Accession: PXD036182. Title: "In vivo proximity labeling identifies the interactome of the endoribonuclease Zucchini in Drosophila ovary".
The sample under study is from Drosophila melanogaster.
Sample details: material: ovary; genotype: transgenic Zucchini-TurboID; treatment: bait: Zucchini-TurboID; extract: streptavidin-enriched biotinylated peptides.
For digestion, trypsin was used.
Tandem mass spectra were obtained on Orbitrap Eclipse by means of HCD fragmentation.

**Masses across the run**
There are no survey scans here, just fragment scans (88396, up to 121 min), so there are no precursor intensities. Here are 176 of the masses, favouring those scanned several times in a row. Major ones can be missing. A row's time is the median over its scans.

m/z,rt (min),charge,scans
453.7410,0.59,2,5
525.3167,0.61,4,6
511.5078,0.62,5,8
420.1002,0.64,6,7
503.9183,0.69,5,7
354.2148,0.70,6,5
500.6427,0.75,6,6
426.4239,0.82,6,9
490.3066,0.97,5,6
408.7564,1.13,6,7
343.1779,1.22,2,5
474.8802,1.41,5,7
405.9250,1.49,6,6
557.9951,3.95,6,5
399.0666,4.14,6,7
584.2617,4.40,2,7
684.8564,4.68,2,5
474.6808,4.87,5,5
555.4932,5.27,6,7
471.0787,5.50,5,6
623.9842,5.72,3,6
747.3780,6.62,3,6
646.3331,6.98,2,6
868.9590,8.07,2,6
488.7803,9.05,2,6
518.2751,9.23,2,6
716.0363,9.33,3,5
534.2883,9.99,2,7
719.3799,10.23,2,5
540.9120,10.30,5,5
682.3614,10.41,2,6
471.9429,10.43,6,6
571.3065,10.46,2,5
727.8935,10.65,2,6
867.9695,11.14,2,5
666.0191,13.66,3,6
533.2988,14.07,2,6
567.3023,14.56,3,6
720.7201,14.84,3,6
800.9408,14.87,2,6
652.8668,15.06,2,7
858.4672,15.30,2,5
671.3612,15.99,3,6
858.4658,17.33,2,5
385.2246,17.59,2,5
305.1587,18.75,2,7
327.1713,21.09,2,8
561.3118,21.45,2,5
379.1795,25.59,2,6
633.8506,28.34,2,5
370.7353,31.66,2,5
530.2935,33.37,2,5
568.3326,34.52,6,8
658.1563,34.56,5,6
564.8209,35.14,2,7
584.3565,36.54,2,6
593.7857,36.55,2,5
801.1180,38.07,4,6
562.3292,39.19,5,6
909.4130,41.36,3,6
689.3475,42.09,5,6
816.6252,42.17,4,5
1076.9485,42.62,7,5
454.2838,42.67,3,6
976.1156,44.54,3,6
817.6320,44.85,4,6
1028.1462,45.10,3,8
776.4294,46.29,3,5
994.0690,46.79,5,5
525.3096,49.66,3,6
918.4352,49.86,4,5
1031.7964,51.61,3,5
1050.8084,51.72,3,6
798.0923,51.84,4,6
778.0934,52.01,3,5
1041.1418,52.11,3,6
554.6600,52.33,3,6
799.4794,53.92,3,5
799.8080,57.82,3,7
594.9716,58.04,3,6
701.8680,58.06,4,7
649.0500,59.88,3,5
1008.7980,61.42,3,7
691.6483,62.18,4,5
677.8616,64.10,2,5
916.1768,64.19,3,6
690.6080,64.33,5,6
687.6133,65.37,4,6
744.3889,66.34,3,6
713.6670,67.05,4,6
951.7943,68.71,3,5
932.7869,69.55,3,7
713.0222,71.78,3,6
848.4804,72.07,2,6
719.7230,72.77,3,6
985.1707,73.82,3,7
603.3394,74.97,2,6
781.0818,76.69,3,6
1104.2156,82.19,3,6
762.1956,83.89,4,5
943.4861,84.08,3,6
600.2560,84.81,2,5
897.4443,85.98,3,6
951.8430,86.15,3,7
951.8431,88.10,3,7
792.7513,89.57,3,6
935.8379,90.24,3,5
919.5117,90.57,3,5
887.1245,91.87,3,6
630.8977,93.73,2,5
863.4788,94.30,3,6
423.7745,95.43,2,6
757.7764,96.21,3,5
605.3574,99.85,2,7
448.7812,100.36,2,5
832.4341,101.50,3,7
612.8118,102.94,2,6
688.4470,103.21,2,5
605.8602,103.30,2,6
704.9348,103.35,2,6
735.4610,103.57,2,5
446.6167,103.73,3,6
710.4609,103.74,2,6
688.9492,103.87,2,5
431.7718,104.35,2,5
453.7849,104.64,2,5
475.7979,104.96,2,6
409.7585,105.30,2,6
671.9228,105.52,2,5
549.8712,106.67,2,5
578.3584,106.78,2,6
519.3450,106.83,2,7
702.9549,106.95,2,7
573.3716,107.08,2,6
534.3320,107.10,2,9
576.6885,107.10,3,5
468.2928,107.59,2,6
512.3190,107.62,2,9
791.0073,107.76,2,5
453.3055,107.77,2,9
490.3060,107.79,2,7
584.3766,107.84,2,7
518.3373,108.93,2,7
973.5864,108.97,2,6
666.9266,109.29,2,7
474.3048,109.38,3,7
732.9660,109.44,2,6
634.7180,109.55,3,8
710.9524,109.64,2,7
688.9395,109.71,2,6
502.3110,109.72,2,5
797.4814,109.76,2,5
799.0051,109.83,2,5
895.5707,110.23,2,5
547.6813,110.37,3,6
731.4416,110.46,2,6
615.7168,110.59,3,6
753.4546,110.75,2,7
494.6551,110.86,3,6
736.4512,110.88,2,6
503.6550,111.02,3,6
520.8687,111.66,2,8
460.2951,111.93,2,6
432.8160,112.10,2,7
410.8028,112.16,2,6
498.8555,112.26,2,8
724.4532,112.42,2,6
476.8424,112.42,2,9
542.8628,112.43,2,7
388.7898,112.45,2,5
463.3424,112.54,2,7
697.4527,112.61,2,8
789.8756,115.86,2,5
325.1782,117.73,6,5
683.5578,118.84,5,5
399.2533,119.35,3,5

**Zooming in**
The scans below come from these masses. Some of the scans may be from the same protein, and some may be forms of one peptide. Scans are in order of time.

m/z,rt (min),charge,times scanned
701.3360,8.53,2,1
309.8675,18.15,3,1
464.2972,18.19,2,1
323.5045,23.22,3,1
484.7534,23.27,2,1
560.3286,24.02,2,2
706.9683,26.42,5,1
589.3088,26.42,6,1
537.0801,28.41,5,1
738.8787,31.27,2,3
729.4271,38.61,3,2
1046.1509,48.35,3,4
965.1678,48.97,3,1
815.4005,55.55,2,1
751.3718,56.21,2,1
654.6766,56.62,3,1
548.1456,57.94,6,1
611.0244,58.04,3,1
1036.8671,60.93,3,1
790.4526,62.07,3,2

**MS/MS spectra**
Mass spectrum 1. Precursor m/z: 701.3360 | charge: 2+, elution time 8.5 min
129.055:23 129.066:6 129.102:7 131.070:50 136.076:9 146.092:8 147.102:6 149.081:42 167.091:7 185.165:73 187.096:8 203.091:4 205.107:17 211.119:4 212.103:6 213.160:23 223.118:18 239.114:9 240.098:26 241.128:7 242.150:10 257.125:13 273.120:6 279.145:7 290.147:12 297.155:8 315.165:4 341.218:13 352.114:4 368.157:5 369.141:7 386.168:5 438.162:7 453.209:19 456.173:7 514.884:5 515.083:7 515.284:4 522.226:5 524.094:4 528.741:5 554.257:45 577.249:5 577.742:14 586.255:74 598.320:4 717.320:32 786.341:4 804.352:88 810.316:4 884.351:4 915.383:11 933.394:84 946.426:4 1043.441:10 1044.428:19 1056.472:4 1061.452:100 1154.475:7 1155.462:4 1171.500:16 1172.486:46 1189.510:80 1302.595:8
Assigned peaks:
290.147: y(2) +RD
453.209: y(3) +Y
554.257: y(4) +T
717.320: y(5) +Y
804.352: y(6) +S
933.394: y(7) +E
1061.452: y(8) +Q
1189.510: y(9) +Q
1302.595: y(10) +I
213.160: b(2) +VI
341.218: b(3) +Q
598.320: b(5) +QE
273.120: y(2)-NH3
786.341: y(6)-H2O
915.383: y(7)-H2O
1043.441: y(8)-H2O
1044.428: y(8)-NH3
522.226: y(8)-H2O++
1171.500: y(9)-H2O
1172.486: y(9)-NH3
586.255: y(9)-H2O++
185.165: a(2)
242.150: int(IQ)
257.125: int(QQ)
368.157: int(QQE-H2O)
386.168: int(QQE)
136.076: immonium Y
Top hit: VIQQESYTYRD (0.99)
Source protein: Eukaryotic translation initiation factor 3 subunit E (eIF3e, O77410)

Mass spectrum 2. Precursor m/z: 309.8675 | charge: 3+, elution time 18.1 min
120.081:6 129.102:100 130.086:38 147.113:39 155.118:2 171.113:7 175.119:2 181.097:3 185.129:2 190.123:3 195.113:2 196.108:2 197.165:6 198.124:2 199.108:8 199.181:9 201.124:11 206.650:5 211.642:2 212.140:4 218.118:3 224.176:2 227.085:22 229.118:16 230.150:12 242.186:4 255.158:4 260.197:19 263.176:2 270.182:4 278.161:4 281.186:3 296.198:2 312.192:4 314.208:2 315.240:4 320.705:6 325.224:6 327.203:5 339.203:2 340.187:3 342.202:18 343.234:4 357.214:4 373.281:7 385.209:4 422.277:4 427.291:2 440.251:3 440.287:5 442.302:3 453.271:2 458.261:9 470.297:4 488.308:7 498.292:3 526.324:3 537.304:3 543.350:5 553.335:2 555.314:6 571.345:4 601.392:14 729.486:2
Assigned peaks:
147.113: y(1) +K
260.197: y(2) +I
373.281: y(3) +L
488.308: y(4) +D
601.392: y(5) +L
729.486: y(6) +K
199.108: b(2) +PT
327.203: b(3) +K
440.287: b(4) +L
555.314: b(5) +D
278.161: b(5)++
129.102: y(1)-H2O
130.086: y(1)-NH3
242.186: y(2)-H2O
470.297: y(4)-H2O
181.097: b(2)-H2O
422.277: b(4)-H2O
211.642: b(4)-H2O++
537.304: b(5)-H2O
171.113: a(2)
325.224: int(TKL-H2O)
342.202: int(LDL)
343.234: int(TKL)
357.214: int(KLD)
458.261: int(TKLD)
Top hit: PTKLDLIK (0.99)
Source protein: cystathionine gamma-lyase (Cth, O97121)

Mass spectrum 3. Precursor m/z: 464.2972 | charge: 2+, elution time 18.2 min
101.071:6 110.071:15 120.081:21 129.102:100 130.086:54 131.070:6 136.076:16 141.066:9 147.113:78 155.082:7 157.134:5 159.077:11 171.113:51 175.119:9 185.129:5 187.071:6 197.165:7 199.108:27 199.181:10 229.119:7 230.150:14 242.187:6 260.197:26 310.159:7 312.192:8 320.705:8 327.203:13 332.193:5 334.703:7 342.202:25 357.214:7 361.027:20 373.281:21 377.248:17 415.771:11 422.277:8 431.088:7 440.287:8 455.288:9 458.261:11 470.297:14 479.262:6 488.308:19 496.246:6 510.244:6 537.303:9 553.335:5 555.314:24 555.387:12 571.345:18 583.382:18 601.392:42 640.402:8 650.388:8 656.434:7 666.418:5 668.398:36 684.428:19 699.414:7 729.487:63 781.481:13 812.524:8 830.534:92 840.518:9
The same neutral mass as scan 2, at another charge and at about the same time. The peaks in common include scan 2's b(4), b(5), y(1), y(2), y(3), y(4), y(5) and y(6).
Assigned peaks:
147.113: y(1) +K
260.197: y(2) +I
373.281: y(3) +L
488.308: y(4) +D
601.392: y(5) +L
729.487: y(6) +K
830.534: y(7) +T
415.771: y(7)++
199.108: b(2) +PT
327.203: b(3) +K
440.287: b(4) +L
555.314: b(5) +D
668.398: b(6) +L
334.703: b(6)++
781.481: b(7) +I
129.102: y(1)-H2O
130.086: y(1)-NH3
242.187: y(2)-H2O
470.297: y(4)-H2O
583.382: y(5)-H2O
812.524: y(7)-H2O
422.277: b(4)-H2O
537.303: b(5)-H2O
650.388: b(6)-H2O
171.113: a(2)
640.402: a(6)
455.288: parent-H2O++
229.119: int(LD)
230.150: int(TK)
342.202: int(LDL)
357.214: int(KLD)
458.261: int(TKLD)
Top hit: PTKLDLIK (0.99)
Source protein: cystathionine gamma-lyase (Cth, O97121)

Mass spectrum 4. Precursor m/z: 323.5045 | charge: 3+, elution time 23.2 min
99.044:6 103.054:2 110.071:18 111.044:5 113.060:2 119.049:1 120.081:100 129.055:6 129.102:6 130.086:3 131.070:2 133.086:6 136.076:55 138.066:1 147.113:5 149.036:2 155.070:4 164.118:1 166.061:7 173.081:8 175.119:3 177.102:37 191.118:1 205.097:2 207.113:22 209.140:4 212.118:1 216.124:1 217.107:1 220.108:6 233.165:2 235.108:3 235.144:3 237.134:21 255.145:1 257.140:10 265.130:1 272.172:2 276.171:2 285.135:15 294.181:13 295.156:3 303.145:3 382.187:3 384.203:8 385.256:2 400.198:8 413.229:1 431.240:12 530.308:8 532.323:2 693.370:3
Assigned peaks:
147.113: y(1) +K
294.181: y(2) +F
431.240: y(3) +H
216.124: y(3)++
530.308: y(4) +V
693.370: y(5) +Y
205.097: b(2) +GF
129.102: y(1)-H2O
130.086: y(1)-NH3
276.171: y(2)-H2O
413.229: y(3)-H2O
177.102: a(2)
207.113: int(AY-CO)
209.140: int(VH-CO)
235.108: int(AY)
237.134: int(VH)
257.140: int(HF-CO)
285.135: int(HF)
384.203: int(VHF)
400.198: int(YVH)
110.071: immonium H
120.081: immonium F
136.076: immonium Y
Top hit: GFAYVHFK (0.99)
Source protein: Eukaryotic translation initiation factor 3 subunit G-1 (eIF3g1, Q9W4X7) (or a close relative)

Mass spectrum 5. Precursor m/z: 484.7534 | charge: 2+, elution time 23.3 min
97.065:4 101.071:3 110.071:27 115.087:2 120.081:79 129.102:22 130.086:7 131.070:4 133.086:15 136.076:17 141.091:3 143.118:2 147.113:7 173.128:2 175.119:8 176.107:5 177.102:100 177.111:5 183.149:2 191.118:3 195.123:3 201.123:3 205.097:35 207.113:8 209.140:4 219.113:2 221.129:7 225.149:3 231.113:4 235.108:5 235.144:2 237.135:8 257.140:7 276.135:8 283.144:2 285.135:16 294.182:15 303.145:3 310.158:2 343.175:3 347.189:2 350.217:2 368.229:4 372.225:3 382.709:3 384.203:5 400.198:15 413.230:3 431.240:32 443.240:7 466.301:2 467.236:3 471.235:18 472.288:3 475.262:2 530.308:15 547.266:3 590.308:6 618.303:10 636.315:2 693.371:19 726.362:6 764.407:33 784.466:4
The same neutral mass as scan 4, at another charge and at about the same time. Recurring here: scan 4's b(2), y(1), y(2), y(3), y(4) and y(5).
Assigned peaks:
147.113: y(1) +K
294.182: y(2) +F
431.240: y(3) +H
530.308: y(4) +V
693.371: y(5) +Y
347.189: y(5)++
764.407: y(6) +A
382.709: y(6)++
205.097: b(2) +GF
276.135: b(3) +A
129.102: y(1)-H2O
130.086: y(1)-NH3
413.230: y(3)-H2O
177.102: a(2)
191.118: int(FA-CO)
207.113: int(AY-CO)
209.140: int(VH-CO)
219.113: int(FA)
235.108: int(AY)
237.135: int(VH)
257.140: int(HF-CO)
285.135: int(HF)
384.203: int(VHF)
400.198: int(YVH)
471.235: int(AYVH)
547.266: int(YVHF)
110.071: immonium H
120.081: immonium F
136.076: immonium Y
Top hit: GFAYVHFK (0.99)
Source protein: Eukaryotic translation initiation factor 3 subunit G-1 (eIF3g1, Q9W4X7) (or a close relative)

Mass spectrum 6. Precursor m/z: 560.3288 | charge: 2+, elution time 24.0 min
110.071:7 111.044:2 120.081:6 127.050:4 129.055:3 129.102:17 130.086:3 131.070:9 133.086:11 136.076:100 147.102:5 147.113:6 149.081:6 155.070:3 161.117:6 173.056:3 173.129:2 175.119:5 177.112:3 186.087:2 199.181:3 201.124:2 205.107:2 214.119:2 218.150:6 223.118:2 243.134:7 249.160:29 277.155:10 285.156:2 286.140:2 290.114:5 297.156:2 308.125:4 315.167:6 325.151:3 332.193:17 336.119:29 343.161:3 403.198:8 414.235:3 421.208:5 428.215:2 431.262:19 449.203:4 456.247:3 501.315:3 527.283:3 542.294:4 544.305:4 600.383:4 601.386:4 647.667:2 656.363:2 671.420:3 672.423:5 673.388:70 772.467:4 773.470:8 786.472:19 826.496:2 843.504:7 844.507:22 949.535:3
Assigned peaks:
175.119: y(1) +R
501.315: y(4) +VIN
600.383: y(5) +V
671.420: y(6) +A
772.467: y(7) +T
843.504: y(8) +A
277.155: b(2) +YL
249.160: a(2)
136.076: immonium Y
Top hit: YLATAVVINR (0.99)
Source protein: Eukaryotic translation initiation factor 3 subunit E (eIF3e, O77410)

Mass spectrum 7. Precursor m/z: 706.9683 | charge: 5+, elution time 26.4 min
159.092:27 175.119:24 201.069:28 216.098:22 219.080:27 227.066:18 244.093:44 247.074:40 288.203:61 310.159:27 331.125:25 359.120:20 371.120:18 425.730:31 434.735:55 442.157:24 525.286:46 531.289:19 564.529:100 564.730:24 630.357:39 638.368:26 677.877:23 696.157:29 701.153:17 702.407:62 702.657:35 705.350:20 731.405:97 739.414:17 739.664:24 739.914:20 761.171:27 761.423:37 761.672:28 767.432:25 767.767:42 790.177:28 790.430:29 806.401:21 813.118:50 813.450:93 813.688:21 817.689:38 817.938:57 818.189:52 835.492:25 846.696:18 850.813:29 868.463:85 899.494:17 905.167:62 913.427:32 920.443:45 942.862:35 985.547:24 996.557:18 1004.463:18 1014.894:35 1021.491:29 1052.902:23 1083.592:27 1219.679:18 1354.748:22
Assigned peaks:
175.119: y(1) +R
288.203: y(2) +L
531.289: y(4) +NE
630.357: y(5) +V
731.405: y(6) +T
868.463: y(7) +H
434.735: y(7)++
996.557: y(8) +K
1083.592: y(9) +S
1354.748: y(12) +TGI
677.877: y(12)++
767.432: y(20)+++
813.118: y(21)+++ +H
850.813: y(22)+++ +L
905.167: y(23)+++ +Y
942.862: y(24)+++ +I
985.547: y(26)+++ +GA
1052.902: y(28)+++ +DS
247.074: b(2) +MD
425.730: y(7)-H2O++
219.080: a(2)
216.098: int(SGA)
331.125: int(QDS)
359.120: int(DQD)
767.767: y(20)+++ isotope
813.450: y(21)+++ isotope
Top hit: MDQDSGAIYLHSVYRNVKVTGISKHTVNELR (0.99)
Source protein: AT18312p (CG10407-RA, C1C588)

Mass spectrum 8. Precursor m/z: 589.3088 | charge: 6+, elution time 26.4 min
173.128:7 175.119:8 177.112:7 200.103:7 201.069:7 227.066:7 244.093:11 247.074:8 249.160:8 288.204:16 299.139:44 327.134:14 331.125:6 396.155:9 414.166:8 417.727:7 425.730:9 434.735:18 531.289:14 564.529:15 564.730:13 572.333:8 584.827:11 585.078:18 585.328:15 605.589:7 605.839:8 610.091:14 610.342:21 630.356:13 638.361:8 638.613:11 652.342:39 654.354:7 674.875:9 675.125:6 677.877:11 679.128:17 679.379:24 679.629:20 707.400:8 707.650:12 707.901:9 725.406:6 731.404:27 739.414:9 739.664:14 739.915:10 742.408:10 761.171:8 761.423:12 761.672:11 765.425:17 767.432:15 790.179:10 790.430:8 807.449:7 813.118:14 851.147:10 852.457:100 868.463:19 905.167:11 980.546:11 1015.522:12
The same neutral mass as scan 7, in a different charge state and at about the same time. The peaks in common include scan 7's y(5), y(6), y(7), y(7)++, y(12)++, y(20)+++, y(21)+++ and y(23)+++.
Assigned peaks:
175.119: y(1) +R
288.204: y(2) +L
531.289: y(4) +NE
630.356: y(5) +V
731.404: y(6) +T
868.463: y(7) +H
434.735: y(7)++
677.877: y(12)++
767.432: y(20)+++
813.118: y(21)+++ +H
905.167: y(23)+++ +YL
247.074: b(2) +MD
425.730: y(7)-H2O++
331.125: int(QDS)
Top hit: MDQDSGAIYLHSVYRNVKVTGISKHTVNELR (0.90)
Source protein: AT18312p (CG10407-RA, C1C588)

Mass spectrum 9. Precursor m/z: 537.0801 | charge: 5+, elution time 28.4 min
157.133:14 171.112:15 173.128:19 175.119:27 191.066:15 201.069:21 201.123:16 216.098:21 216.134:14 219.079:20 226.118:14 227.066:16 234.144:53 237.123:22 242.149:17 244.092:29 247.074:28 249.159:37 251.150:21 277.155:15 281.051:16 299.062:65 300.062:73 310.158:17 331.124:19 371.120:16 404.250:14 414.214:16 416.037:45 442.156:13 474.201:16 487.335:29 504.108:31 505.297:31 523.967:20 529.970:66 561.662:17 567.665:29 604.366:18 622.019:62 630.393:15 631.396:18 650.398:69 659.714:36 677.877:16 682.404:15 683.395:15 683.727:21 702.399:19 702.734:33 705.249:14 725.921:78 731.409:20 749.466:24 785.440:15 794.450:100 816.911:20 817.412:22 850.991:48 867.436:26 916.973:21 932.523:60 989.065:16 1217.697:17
Relative to scan 7, the neutral mass is about 849.44 Da lighter. Shared peaks include scan 7's b(2). Moved by the same mass, divided by the ion's charge: scan 7's y(9) to 234.144 (y(2) here), y(12) to 505.297 (y(5) here), y(21)+++ to 529.970 (y(14)+++ here), y(22)+++ to 567.665 (y(15)+++ here), y(23)+++ to 622.019 (y(16)+++ here).
Assigned peaks:
234.144: y(2) +SK
404.250: y(4) +GI
505.297: y(5) +T
604.366: y(6) +V
682.404: y(12)++
725.921: y(13)++ +S
794.450: y(14)++ +H
529.970: y(14)+++
850.991: y(15)++ +L
567.665: y(15)+++
932.523: y(16)++ +Y
622.019: y(16)+++
989.065: y(17)++ +I
659.714: y(17)+++
683.395: y(18)+++ +A
702.399: y(19)+++ +G
731.409: y(20)+++ +S
247.074: b(2) +MD
705.249: b(7)
216.134: y(2)-H2O
785.440: y(14)-H2O++
219.079: a(2)
171.112: int(GI)
173.128: int(VT-CO)
201.123: int(VT)
216.098: int(SGA)
242.149: int(GAI)
244.092: int(DQ)
249.159: int(IY-CO)
251.150: int(LH)
277.155: int(IY)
331.124: int(QDS)
414.214: int(YLH)
683.727: y(18)+++ isotope
702.734: y(19)+++ isotope
Top hit: MDQDSGAIYLHSVYRNVKVTGISK (0.99)
Source protein: AT18312p (CG10407-RA, C1C588)

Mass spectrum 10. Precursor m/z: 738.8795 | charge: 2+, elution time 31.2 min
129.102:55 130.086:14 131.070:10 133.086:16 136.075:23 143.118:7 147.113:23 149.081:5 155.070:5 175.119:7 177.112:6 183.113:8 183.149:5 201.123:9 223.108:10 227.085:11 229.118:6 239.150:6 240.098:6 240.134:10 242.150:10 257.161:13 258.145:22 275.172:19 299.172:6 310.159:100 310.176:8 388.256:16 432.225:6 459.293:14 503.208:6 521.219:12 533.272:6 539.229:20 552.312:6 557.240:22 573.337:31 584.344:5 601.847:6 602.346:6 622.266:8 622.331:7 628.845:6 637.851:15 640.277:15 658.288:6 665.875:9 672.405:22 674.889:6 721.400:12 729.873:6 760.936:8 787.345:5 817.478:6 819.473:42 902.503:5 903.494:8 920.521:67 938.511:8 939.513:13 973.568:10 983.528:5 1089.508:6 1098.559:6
Assigned peaks:
147.113: y(1) +K
275.172: y(2) +Q
388.256: y(3) +L
459.293: y(4) +A
573.337: y(5) +N
672.405: y(6) +V
819.473: y(7) +F
920.521: y(8) +T
637.851: y(9)++ +K[Biotin]
557.240: b(3) +DSK[Biotin]
658.288: b(4) +T
1089.508: b(8)
129.102: y(1)-H2O
130.086: y(1)-NH3
257.161: y(2)-H2O
258.145: y(2)-NH3
902.503: y(8)-H2O
903.494: y(8)-NH3
628.845: y(9)-H2O++
539.229: b(3)-H2O
640.277: b(4)-H2O
787.345: b(5)-H2O
729.873: parent-H2O++
242.150: int(LQ)
299.172: int(NAL)
432.225: int(FVNA)
Top hit: DSK[Biotin]TFVNALQK (0.90)
Source protein: Eukaryotic translation initiation factor 3 subunit E (eIF3e, O77410)

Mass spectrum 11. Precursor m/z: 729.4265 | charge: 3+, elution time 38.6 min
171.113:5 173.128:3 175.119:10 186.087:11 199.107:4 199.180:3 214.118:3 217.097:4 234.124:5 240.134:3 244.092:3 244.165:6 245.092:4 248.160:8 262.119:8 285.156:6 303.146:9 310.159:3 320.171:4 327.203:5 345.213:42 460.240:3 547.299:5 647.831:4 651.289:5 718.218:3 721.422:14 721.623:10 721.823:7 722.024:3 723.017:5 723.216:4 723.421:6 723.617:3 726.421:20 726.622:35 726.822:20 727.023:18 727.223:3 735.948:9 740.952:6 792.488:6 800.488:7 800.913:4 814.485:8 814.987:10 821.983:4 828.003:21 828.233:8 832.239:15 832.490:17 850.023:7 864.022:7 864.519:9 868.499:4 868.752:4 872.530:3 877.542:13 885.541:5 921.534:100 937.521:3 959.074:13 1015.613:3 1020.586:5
Assigned peaks:
248.160: y(2) +TK
345.213: y(3) +P
460.240: y(4) +D
740.952: b(14)++
814.485: b(15)++ +F
864.022: b(16)++ +V
921.534: b(17)++ +D
1020.586: b(19)++ +PT
327.203: y(3)-H2O
199.180: a(2)
723.421: parent-H2O+++
814.987: b(15)++ isotope
864.519: b(16)++ isotope
Top hit: LIRQVATRLGISATFVDPTK (0.90)
Source protein: cystathionine gamma-lyase (Cth, O97121)

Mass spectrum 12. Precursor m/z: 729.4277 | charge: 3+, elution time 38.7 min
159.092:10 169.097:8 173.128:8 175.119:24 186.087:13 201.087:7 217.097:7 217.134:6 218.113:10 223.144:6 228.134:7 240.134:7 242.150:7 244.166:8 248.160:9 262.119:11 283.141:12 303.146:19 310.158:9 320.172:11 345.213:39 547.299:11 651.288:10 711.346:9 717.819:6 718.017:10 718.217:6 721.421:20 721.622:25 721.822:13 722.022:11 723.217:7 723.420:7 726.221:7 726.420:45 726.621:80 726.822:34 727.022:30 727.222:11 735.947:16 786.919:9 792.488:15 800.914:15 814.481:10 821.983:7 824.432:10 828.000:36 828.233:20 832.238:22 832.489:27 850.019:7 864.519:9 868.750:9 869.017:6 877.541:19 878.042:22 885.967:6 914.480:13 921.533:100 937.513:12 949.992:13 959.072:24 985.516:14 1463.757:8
The same precursor as scan 11 and at about the same time. The peaks in common include that scan's b(15)++, b(17)++, y(2) and y(3).
Assigned peaks:
248.160: y(2) +TK
345.213: y(3) +P
814.481: b(15)++
921.533: b(17)++ +VD
723.420: parent-H2O+++
Top hit: LIRQVATRLGISATFVDPTK (0.60)
Source protein: cystathionine gamma-lyase (Cth, O97121), if the peptide is right

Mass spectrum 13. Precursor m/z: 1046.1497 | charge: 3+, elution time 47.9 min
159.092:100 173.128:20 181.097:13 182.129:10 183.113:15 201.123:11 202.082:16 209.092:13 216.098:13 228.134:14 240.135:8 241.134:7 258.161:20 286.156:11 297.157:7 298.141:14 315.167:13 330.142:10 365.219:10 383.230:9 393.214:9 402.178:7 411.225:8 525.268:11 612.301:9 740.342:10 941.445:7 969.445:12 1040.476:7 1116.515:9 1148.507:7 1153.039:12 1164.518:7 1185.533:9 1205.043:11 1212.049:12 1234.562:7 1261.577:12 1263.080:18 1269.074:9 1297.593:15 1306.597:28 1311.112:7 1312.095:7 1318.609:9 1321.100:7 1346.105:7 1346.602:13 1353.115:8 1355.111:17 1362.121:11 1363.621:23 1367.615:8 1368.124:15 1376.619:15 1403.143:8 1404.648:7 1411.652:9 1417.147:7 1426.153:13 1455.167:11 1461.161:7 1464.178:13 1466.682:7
Assigned peaks: none made
Top hit: unassigned

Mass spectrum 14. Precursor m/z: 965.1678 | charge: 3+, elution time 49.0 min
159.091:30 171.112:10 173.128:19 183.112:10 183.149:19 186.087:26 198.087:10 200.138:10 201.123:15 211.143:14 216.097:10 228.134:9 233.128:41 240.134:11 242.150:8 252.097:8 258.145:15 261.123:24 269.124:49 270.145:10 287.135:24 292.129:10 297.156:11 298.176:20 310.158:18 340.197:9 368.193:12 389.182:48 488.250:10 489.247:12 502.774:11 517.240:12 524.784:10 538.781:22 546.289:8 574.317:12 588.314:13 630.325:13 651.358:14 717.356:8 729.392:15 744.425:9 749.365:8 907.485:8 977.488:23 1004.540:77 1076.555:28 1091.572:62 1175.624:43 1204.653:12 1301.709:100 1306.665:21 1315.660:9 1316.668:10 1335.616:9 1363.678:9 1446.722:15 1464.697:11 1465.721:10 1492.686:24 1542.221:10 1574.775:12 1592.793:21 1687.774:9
Assigned peaks:
744.425: y(6)
907.485: y(7) +Y
1004.540: y(8) +P
502.774: y(8)++
1091.572: y(9) +S
546.289: y(9)++
1204.653: y(10) +L
1301.709: y(11) +P
651.358: y(11)++
977.488: b(7)
489.247: b(7)++
1076.555: b(8) +V
538.781: b(8)++
1175.624: b(9) +V
588.314: b(9)++
1306.665: b(10) +M
1363.678: b(11) +G
1592.793: b(13) +TQ
258.145: y(2)-H2O
1446.722: b(12)-H2O
1574.775: b(13)-H2O
201.123: a(2)
171.112: int(LG)
183.149: int(PL-CO)
211.143: int(PL)
233.128: int(PY-CO)
242.150: int(QL)
261.123: int(PY)
269.124: int(GTQ-H2O)
287.135: int(GTQ)
292.129: int(YQ)
298.176: int(PLS)
389.182: int(PYQ)
517.240: int(PYQQ)
630.325: int(PYQQL)
729.392: int(PYQQLV)
Top hit: IDSK[Biotin]LGHVVMGTQPLSPYQQLVEK (0.35)
Source protein: Eukaryotic translation initiation factor 3 subunit E (eIF3e, O77410), if the peptide is right

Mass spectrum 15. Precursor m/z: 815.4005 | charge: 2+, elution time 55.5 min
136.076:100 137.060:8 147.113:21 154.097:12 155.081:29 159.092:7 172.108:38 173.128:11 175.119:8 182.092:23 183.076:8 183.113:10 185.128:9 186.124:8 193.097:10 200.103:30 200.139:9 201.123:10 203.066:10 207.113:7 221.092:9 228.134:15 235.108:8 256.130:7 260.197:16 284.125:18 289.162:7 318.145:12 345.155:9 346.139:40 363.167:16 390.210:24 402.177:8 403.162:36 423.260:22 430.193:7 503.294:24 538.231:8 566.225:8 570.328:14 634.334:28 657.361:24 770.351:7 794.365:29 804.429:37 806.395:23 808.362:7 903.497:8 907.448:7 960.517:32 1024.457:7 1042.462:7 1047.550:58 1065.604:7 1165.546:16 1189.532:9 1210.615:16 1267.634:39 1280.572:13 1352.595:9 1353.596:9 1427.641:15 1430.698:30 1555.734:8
Assigned peaks:
147.113: y(1) +K
260.197: y(2) +I
423.260: y(3) +Y
570.328: y(4) +F
657.361: y(5) +S
804.429: y(6) +F
903.497: y(7) +V
960.517: y(8) +G
1047.550: y(9) +S
1210.615: y(10) +Y
1267.634: y(11) +G
1430.698: y(12) +Y
200.103: b(2) +QA
363.167: b(3) +Y
182.092: b(2)-H2O
183.076: b(2)-NH3
345.155: b(3)-H2O
346.139: b(3)-NH3
402.177: b(4)-H2O
403.162: b(4)-NH3
566.225: b(5)-NH3
808.362: b(8)-H2O
1042.462: b(10)-H2O
1189.532: b(11)-H2O
1352.595: b(12)-H2O
172.108: a(2)
806.395: parent-H2O++
193.097: int(YG-CO)
207.113: int(AY-CO)
221.092: int(YG)
235.108: int(AY)
136.076: immonium Y
1353.596: b(12)-H2O isotope
Top hit: QAYGYSGVFSFYIK (0.99)
Source protein: cystathionine gamma-lyase (Cth, O97121)

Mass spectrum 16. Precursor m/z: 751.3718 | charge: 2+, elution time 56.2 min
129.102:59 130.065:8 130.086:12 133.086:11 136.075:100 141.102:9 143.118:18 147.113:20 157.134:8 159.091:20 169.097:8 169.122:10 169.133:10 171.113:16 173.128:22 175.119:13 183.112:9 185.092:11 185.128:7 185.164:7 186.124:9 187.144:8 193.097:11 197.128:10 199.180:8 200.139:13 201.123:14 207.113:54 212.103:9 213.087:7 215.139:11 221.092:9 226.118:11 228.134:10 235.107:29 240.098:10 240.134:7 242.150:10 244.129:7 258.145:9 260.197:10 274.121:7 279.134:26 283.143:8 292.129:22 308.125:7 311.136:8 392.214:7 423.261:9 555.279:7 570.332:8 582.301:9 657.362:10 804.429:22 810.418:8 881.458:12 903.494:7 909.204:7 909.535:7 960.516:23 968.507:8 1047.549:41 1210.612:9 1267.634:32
Against scan 15, this peptide measures about 128.06 Da lighter. Recurring here: scan 15's y(4), y(5), y(6), y(7), y(8), y(9), y(10) and y(11). Moved by the same mass: scan 15's b(3) to 235.107 (b(2) here).
Assigned peaks:
147.113: y(1) +K
260.197: y(2) +I
423.261: y(3) +Y
570.332: y(4) +F
657.362: y(5) +S
804.429: y(6) +F
903.494: y(7) +V
960.516: y(8) +G
1047.549: y(9) +S
1210.612: y(10) +Y
1267.634: y(11) +G
235.107: b(2) +AY
292.129: b(3) +G
129.102: y(1)-H2O
130.086: y(1)-NH3
274.121: b(3)-H2O
207.113: a(2)
193.097: int(YG-CO)
221.092: int(YG)
226.118: int(SGV-H2O)
244.129: int(SGV)
283.143: int(FY-CO)
308.125: int(GYS)
311.136: int(FY)
136.075: immonium Y
Top hit: AYGYSGVFSFYIK (0.99)
Source protein: cystathionine gamma-lyase (Cth, O97121)

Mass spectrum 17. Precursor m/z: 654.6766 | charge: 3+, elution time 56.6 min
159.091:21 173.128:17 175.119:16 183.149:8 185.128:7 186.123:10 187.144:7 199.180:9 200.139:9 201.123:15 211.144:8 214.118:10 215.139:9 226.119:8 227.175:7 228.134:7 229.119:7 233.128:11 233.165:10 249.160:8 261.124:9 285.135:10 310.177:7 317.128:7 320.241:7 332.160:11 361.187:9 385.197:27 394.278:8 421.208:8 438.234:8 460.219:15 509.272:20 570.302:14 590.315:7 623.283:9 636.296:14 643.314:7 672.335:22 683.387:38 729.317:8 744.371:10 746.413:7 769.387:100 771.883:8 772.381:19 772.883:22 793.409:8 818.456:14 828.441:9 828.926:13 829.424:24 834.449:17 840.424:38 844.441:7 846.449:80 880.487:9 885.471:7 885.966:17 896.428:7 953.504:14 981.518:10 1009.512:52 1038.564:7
Assigned peaks:
310.177: y(2) +YK
438.234: y(3) +Q
509.272: y(4) +A
672.335: y(5) +Y
769.387: y(6) +P
385.197: y(6)++
840.424: y(7) +A
953.504: y(8) +L
285.135: b(2) +FH
570.302: b(5) +ITA
683.387: b(6) +L
846.449: b(7) +Y
1009.512: b(8) +Y
421.208: y(3)-NH3
828.441: b(7)-H2O
818.456: a(7)
981.518: a(8)
185.128: int(AL)
187.144: int(IT-CO)
215.139: int(IT)
233.128: int(PY-CO)
261.124: int(PY)
332.160: int(APY)
460.219: int(PYAQ)
623.283: int(PYAQY)
Top hit: FHITALYYLAPYAQYK (0.99)
Source protein: 60S ribosome subunit biogenesis protein NIP7 homolog (anon-WO0118547.410, Q9VC28)

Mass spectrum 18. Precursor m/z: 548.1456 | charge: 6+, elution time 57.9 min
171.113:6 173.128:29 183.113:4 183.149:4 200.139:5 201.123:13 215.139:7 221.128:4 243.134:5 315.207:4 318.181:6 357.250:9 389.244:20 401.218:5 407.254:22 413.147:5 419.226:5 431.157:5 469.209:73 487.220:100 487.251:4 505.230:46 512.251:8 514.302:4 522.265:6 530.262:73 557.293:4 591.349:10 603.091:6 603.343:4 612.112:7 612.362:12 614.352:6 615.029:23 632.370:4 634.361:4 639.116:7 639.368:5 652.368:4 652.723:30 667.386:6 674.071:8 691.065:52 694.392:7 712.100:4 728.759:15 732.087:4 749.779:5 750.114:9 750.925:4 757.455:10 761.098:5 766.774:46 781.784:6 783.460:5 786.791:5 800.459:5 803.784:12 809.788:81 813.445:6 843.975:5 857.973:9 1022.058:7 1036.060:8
Assigned peaks:
419.226: y(4)
757.455: y(7) +PKL
674.071: y(19)+++
749.779: y(21)+++ +NL
783.460: y(22)+++ +T
171.113: b(2) +LG
318.181: b(3) +F
401.218: y(4)-H2O
514.302: b(5)-H2O
750.114: y(21)+++ isotope
Top hit: LGFLTFC[Carbamidomethyl]PTNLGTTIRASVHIKVPKLASNK (0.60)
Source protein: Arginine kinase 1 (Argk1, P48610), if the peptide is right

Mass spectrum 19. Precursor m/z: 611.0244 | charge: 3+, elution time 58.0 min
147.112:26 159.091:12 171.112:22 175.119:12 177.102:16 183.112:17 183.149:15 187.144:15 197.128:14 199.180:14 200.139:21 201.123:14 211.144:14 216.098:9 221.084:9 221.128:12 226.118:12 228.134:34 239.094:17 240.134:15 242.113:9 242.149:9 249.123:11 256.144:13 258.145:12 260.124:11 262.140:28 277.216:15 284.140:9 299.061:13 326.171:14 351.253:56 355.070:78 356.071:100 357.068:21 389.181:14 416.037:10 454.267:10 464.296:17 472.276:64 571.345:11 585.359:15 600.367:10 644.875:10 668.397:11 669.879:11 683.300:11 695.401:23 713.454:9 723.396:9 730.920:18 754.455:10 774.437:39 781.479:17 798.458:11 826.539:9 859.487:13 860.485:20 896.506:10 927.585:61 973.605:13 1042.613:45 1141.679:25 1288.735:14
Assigned peaks:
147.112: y(1) +K
187.144: y(3)++ +LI
927.585: y(8)
464.296: y(8)++
1042.613: y(9) +D
1141.679: y(10) +V
571.345: y(10)++
644.875: y(11)++ +F
695.401: y(12)++ +T
730.920: y(13)++ +A
774.437: y(14)++ +S
859.487: y(16)++ +GI
171.112: b(2) +LG
240.134: int(GIS-H2O)
242.113: int(SAT-H2O)
258.145: int(GIS)
260.124: int(SAT)
668.397: int(PTKLDL)
Top hit: LGISATFVDPTKLDLIK (0.99)
Source protein: cystathionine gamma-lyase (Cth, O97121)

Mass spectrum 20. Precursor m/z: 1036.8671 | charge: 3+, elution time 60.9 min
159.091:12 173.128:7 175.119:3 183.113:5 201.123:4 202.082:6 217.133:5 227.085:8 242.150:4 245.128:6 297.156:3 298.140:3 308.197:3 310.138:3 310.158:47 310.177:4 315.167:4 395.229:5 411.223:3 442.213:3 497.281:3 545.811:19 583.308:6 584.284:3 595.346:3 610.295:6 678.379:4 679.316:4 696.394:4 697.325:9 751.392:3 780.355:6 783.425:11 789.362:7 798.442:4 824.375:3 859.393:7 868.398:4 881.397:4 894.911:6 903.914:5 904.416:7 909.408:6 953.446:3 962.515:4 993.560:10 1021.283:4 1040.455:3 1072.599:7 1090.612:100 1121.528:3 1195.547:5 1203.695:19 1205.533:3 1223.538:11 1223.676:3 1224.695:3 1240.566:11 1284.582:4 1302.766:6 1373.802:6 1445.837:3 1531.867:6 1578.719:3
Assigned peaks:
395.229: y(3) +TFK
583.308: y(5) +ST
696.394: y(6) +L
783.425: y(7) +S
993.560: y(9) +PI
497.281: y(9)++
1090.612: y(10) +P
545.811: y(10)++
1203.695: y(11) +I
1302.766: y(12) +V
1373.802: y(13) +A
1531.867: y(15) +SA
201.123: b(2) +SI
610.295: b(6)
697.325: b(7) +S
909.408: b(9) +PD
1223.538: b(11) +QW
789.362: b(12)++ +K[Biotin]
868.398: b(14)++ +SA
903.914: b(15)++ +A
953.446: b(16)++ +V
678.379: y(6)-H2O
1072.599: y(10)-H2O
183.113: b(2)-H2O
679.316: b(7)-H2O
1205.533: b(11)-H2O
780.355: b(12)-H2O++
859.393: b(14)-H2O++
894.911: b(15)-H2O++
173.128: a(2)
1195.547: a(11)
242.150: int(AAV)
308.197: int(IPP)
442.213: int(K[Biotin]S)
584.284: int(K[Biotin]SAA)
595.346: int(PPISLS)
881.397: int(PDQWK[Biotin])
159.091: immonium W
904.416: b(15)++ isotope
Top hit: SIHSGQSPDQWK[Biotin]SAAVIPPISLSTTFK (0.90)
Source protein: cystathionine gamma-lyase (Cth, O97121)

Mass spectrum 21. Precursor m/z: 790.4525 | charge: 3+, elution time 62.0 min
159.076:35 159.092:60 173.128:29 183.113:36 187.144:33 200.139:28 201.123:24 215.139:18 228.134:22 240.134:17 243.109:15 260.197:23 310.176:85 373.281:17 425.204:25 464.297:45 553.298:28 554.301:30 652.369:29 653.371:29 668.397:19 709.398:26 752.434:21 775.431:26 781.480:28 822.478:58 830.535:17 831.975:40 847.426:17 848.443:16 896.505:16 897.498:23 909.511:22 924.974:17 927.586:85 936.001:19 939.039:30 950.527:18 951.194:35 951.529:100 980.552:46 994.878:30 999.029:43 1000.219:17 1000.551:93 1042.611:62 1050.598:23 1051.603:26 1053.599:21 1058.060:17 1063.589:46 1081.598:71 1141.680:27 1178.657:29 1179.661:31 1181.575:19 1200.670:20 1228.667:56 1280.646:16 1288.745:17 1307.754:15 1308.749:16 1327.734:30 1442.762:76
Relative to scan 19, this peptide measures about 538.28 Da heavier. Recurring here: scan 19's y(3)++, y(8), y(8)++, y(9) and y(10). Moved by the same mass: scan 19's b(2) to 709.398 (b(7) here).
Assigned peaks:
260.197: y(2) +IK
373.281: y(3) +L
187.144: y(3)++
830.535: y(7)
927.586: y(8) +P
464.297: y(8)++
1042.611: y(9) +D
1141.680: y(10) +V
1288.745: y(11) +F
709.398: b(7)
822.478: b(8) +I
909.511: b(9) +S
980.552: b(10) +A
1081.598: b(11) +T
1228.667: b(12) +F
1327.734: b(13) +V
1442.762: b(14) +D
999.029: b(19)++
1063.589: b(11)-H2O
183.113: a(2)
1053.599: a(11)
1200.670: a(12)
173.128: int(IS-CO)
201.123: int(IS)
668.397: int(PTKLDL)
Top hit: [Gln->pyro-Glu]-QVATRLGISATFVDPTKLDLIK (0.99)
Source protein: cystathionine gamma-lyase (Cth, O97121)
Another precursor seems to contribute: SAFGNVNRWFVTILNQKQVQAVVKDYK, charge 4, m/z 788.93; its peaks: b(2) 159.076, y(2) 310.176, y(3) 425.204, y(4) 553.298, y(5) 652.369, y(8) 950.527

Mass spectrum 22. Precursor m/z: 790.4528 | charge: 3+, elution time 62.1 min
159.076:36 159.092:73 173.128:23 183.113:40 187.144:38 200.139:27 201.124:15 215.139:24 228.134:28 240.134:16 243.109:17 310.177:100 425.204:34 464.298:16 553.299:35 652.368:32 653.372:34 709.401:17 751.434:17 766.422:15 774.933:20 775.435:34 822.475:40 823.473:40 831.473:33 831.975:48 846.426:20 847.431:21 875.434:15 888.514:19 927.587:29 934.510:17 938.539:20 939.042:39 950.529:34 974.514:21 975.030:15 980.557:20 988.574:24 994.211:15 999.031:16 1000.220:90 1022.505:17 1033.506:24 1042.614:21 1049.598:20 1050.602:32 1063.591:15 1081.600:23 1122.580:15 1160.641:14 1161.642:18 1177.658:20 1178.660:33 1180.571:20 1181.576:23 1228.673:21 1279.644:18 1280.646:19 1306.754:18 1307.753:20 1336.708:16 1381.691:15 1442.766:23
Same precursor as scan 21 and at about the same time. The peaks in common include that scan's b(11), b(12), b(14), b(19)++, y(3)++, y(8), y(8)++ and y(9).
Assigned peaks:
187.144: y(3)++ +LIK
927.587: y(8)
464.298: y(8)++
1042.614: y(9) +D
652.368: b(6)
709.401: b(7) +G
822.475: b(8) +I
980.557: b(10) +SA
1081.600: b(11) +T
1228.673: b(12) +F
1442.766: b(14) +VD
999.031: b(19)++
1063.591: b(11)-H2O
183.113: a(2)
823.473: b(8) isotope
Top hit: [Gln->pyro-Glu]-QVATRLGISATFVDPTKLDLIK (0.90)
Source protein: cystathionine gamma-lyase (Cth, O97121)
Another precursor seems to contribute: SAFGNVNRWFVTILNQKQVQAVVKDYK, charge 4, m/z 788.93; its peaks: b(2) 159.076, y(2) 310.177, y(3) 425.204, y(4) 553.299, y(6) 751.434, b(8) 846.426, y(8) 950.529, y(9) 1049.598, y(10) 1177.658

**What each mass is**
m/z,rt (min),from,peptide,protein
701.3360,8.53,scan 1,VIQQESYTYRD,eIF3e
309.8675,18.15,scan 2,PTKLDLIK,Cth
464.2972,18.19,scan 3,PTKLDLIK,Cth
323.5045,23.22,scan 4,GFAYVHFK,eIF3g1 (or a close relative)
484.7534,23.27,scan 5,GFAYVHFK,eIF3g1 (or a close relative)
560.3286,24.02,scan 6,YLATAVVINR,eIF3e
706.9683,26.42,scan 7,MDQDSGAIYLHSVYRNVKVTGISKHTVNELR,AT18312p (C1C588)
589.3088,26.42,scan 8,MDQDSGAIYLHSVYRNVKVTGISKHTVNELR,AT18312p (C1C588)
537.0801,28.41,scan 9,MDQDSGAIYLHSVYRNVKVTGISK,AT18312p (C1C588)
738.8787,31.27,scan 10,DSK[Biotin]TFVNALQK,eIF3e
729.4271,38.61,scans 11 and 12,LIRQVATRLGISATFVDPTK,Cth
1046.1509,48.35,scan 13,unlabelled,-
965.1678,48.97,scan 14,IDSK[Biotin]LGHVVMGTQPLSPYQQLVEK (only a guess),"eIF3e, if the peptide is right"
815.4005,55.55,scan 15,QAYGYSGVFSFYIK,Cth
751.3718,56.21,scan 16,AYGYSGVFSFYIK,Cth
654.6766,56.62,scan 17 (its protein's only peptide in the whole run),FHITALYYLAPYAQYK,60S ribosome subunit biogenesis protein NIP7 homolog (Q9VC28) (rests on one peptide)
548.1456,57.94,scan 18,LGFLTFC[Carbamidomethyl]PTNLGTTIRASVHIKVPKLASNK (uncertain),"Argk1, if the peptide is right"
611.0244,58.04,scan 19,LGISATFVDPTKLDLIK,Cth
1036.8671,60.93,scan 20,SIHSGQSPDQWK[Biotin]SAAVIPPISLSTTFK,Cth
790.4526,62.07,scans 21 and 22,[Gln->pyro-Glu]-QVATRLGISATFVDPTKLDLIK,Cth

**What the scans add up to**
- Scans 1, 6 and 10: 3 peptides of Eukaryotic translation initiation factor 3 subunit E (eIF3e, O77410). These scans cover residues 107-117, 253-262 and 274-284 of its 435 residues. Scan 14 may belong here too.
- Scans 2, 3, 11, 15, 16, 19, 20, 21 and 22: 7 peptides of cystathionine gamma-lyase (Cth, O97121). These scans cover residues 14-40, 112-136 and 299-312 of its 393 residues. Scan 12 may belong here too.
- Scans 7, 8 and 9: 2 peptides of AT18312p (CG10407-RA, C1C588). These scans cover residues 110-140 of its 284 residues.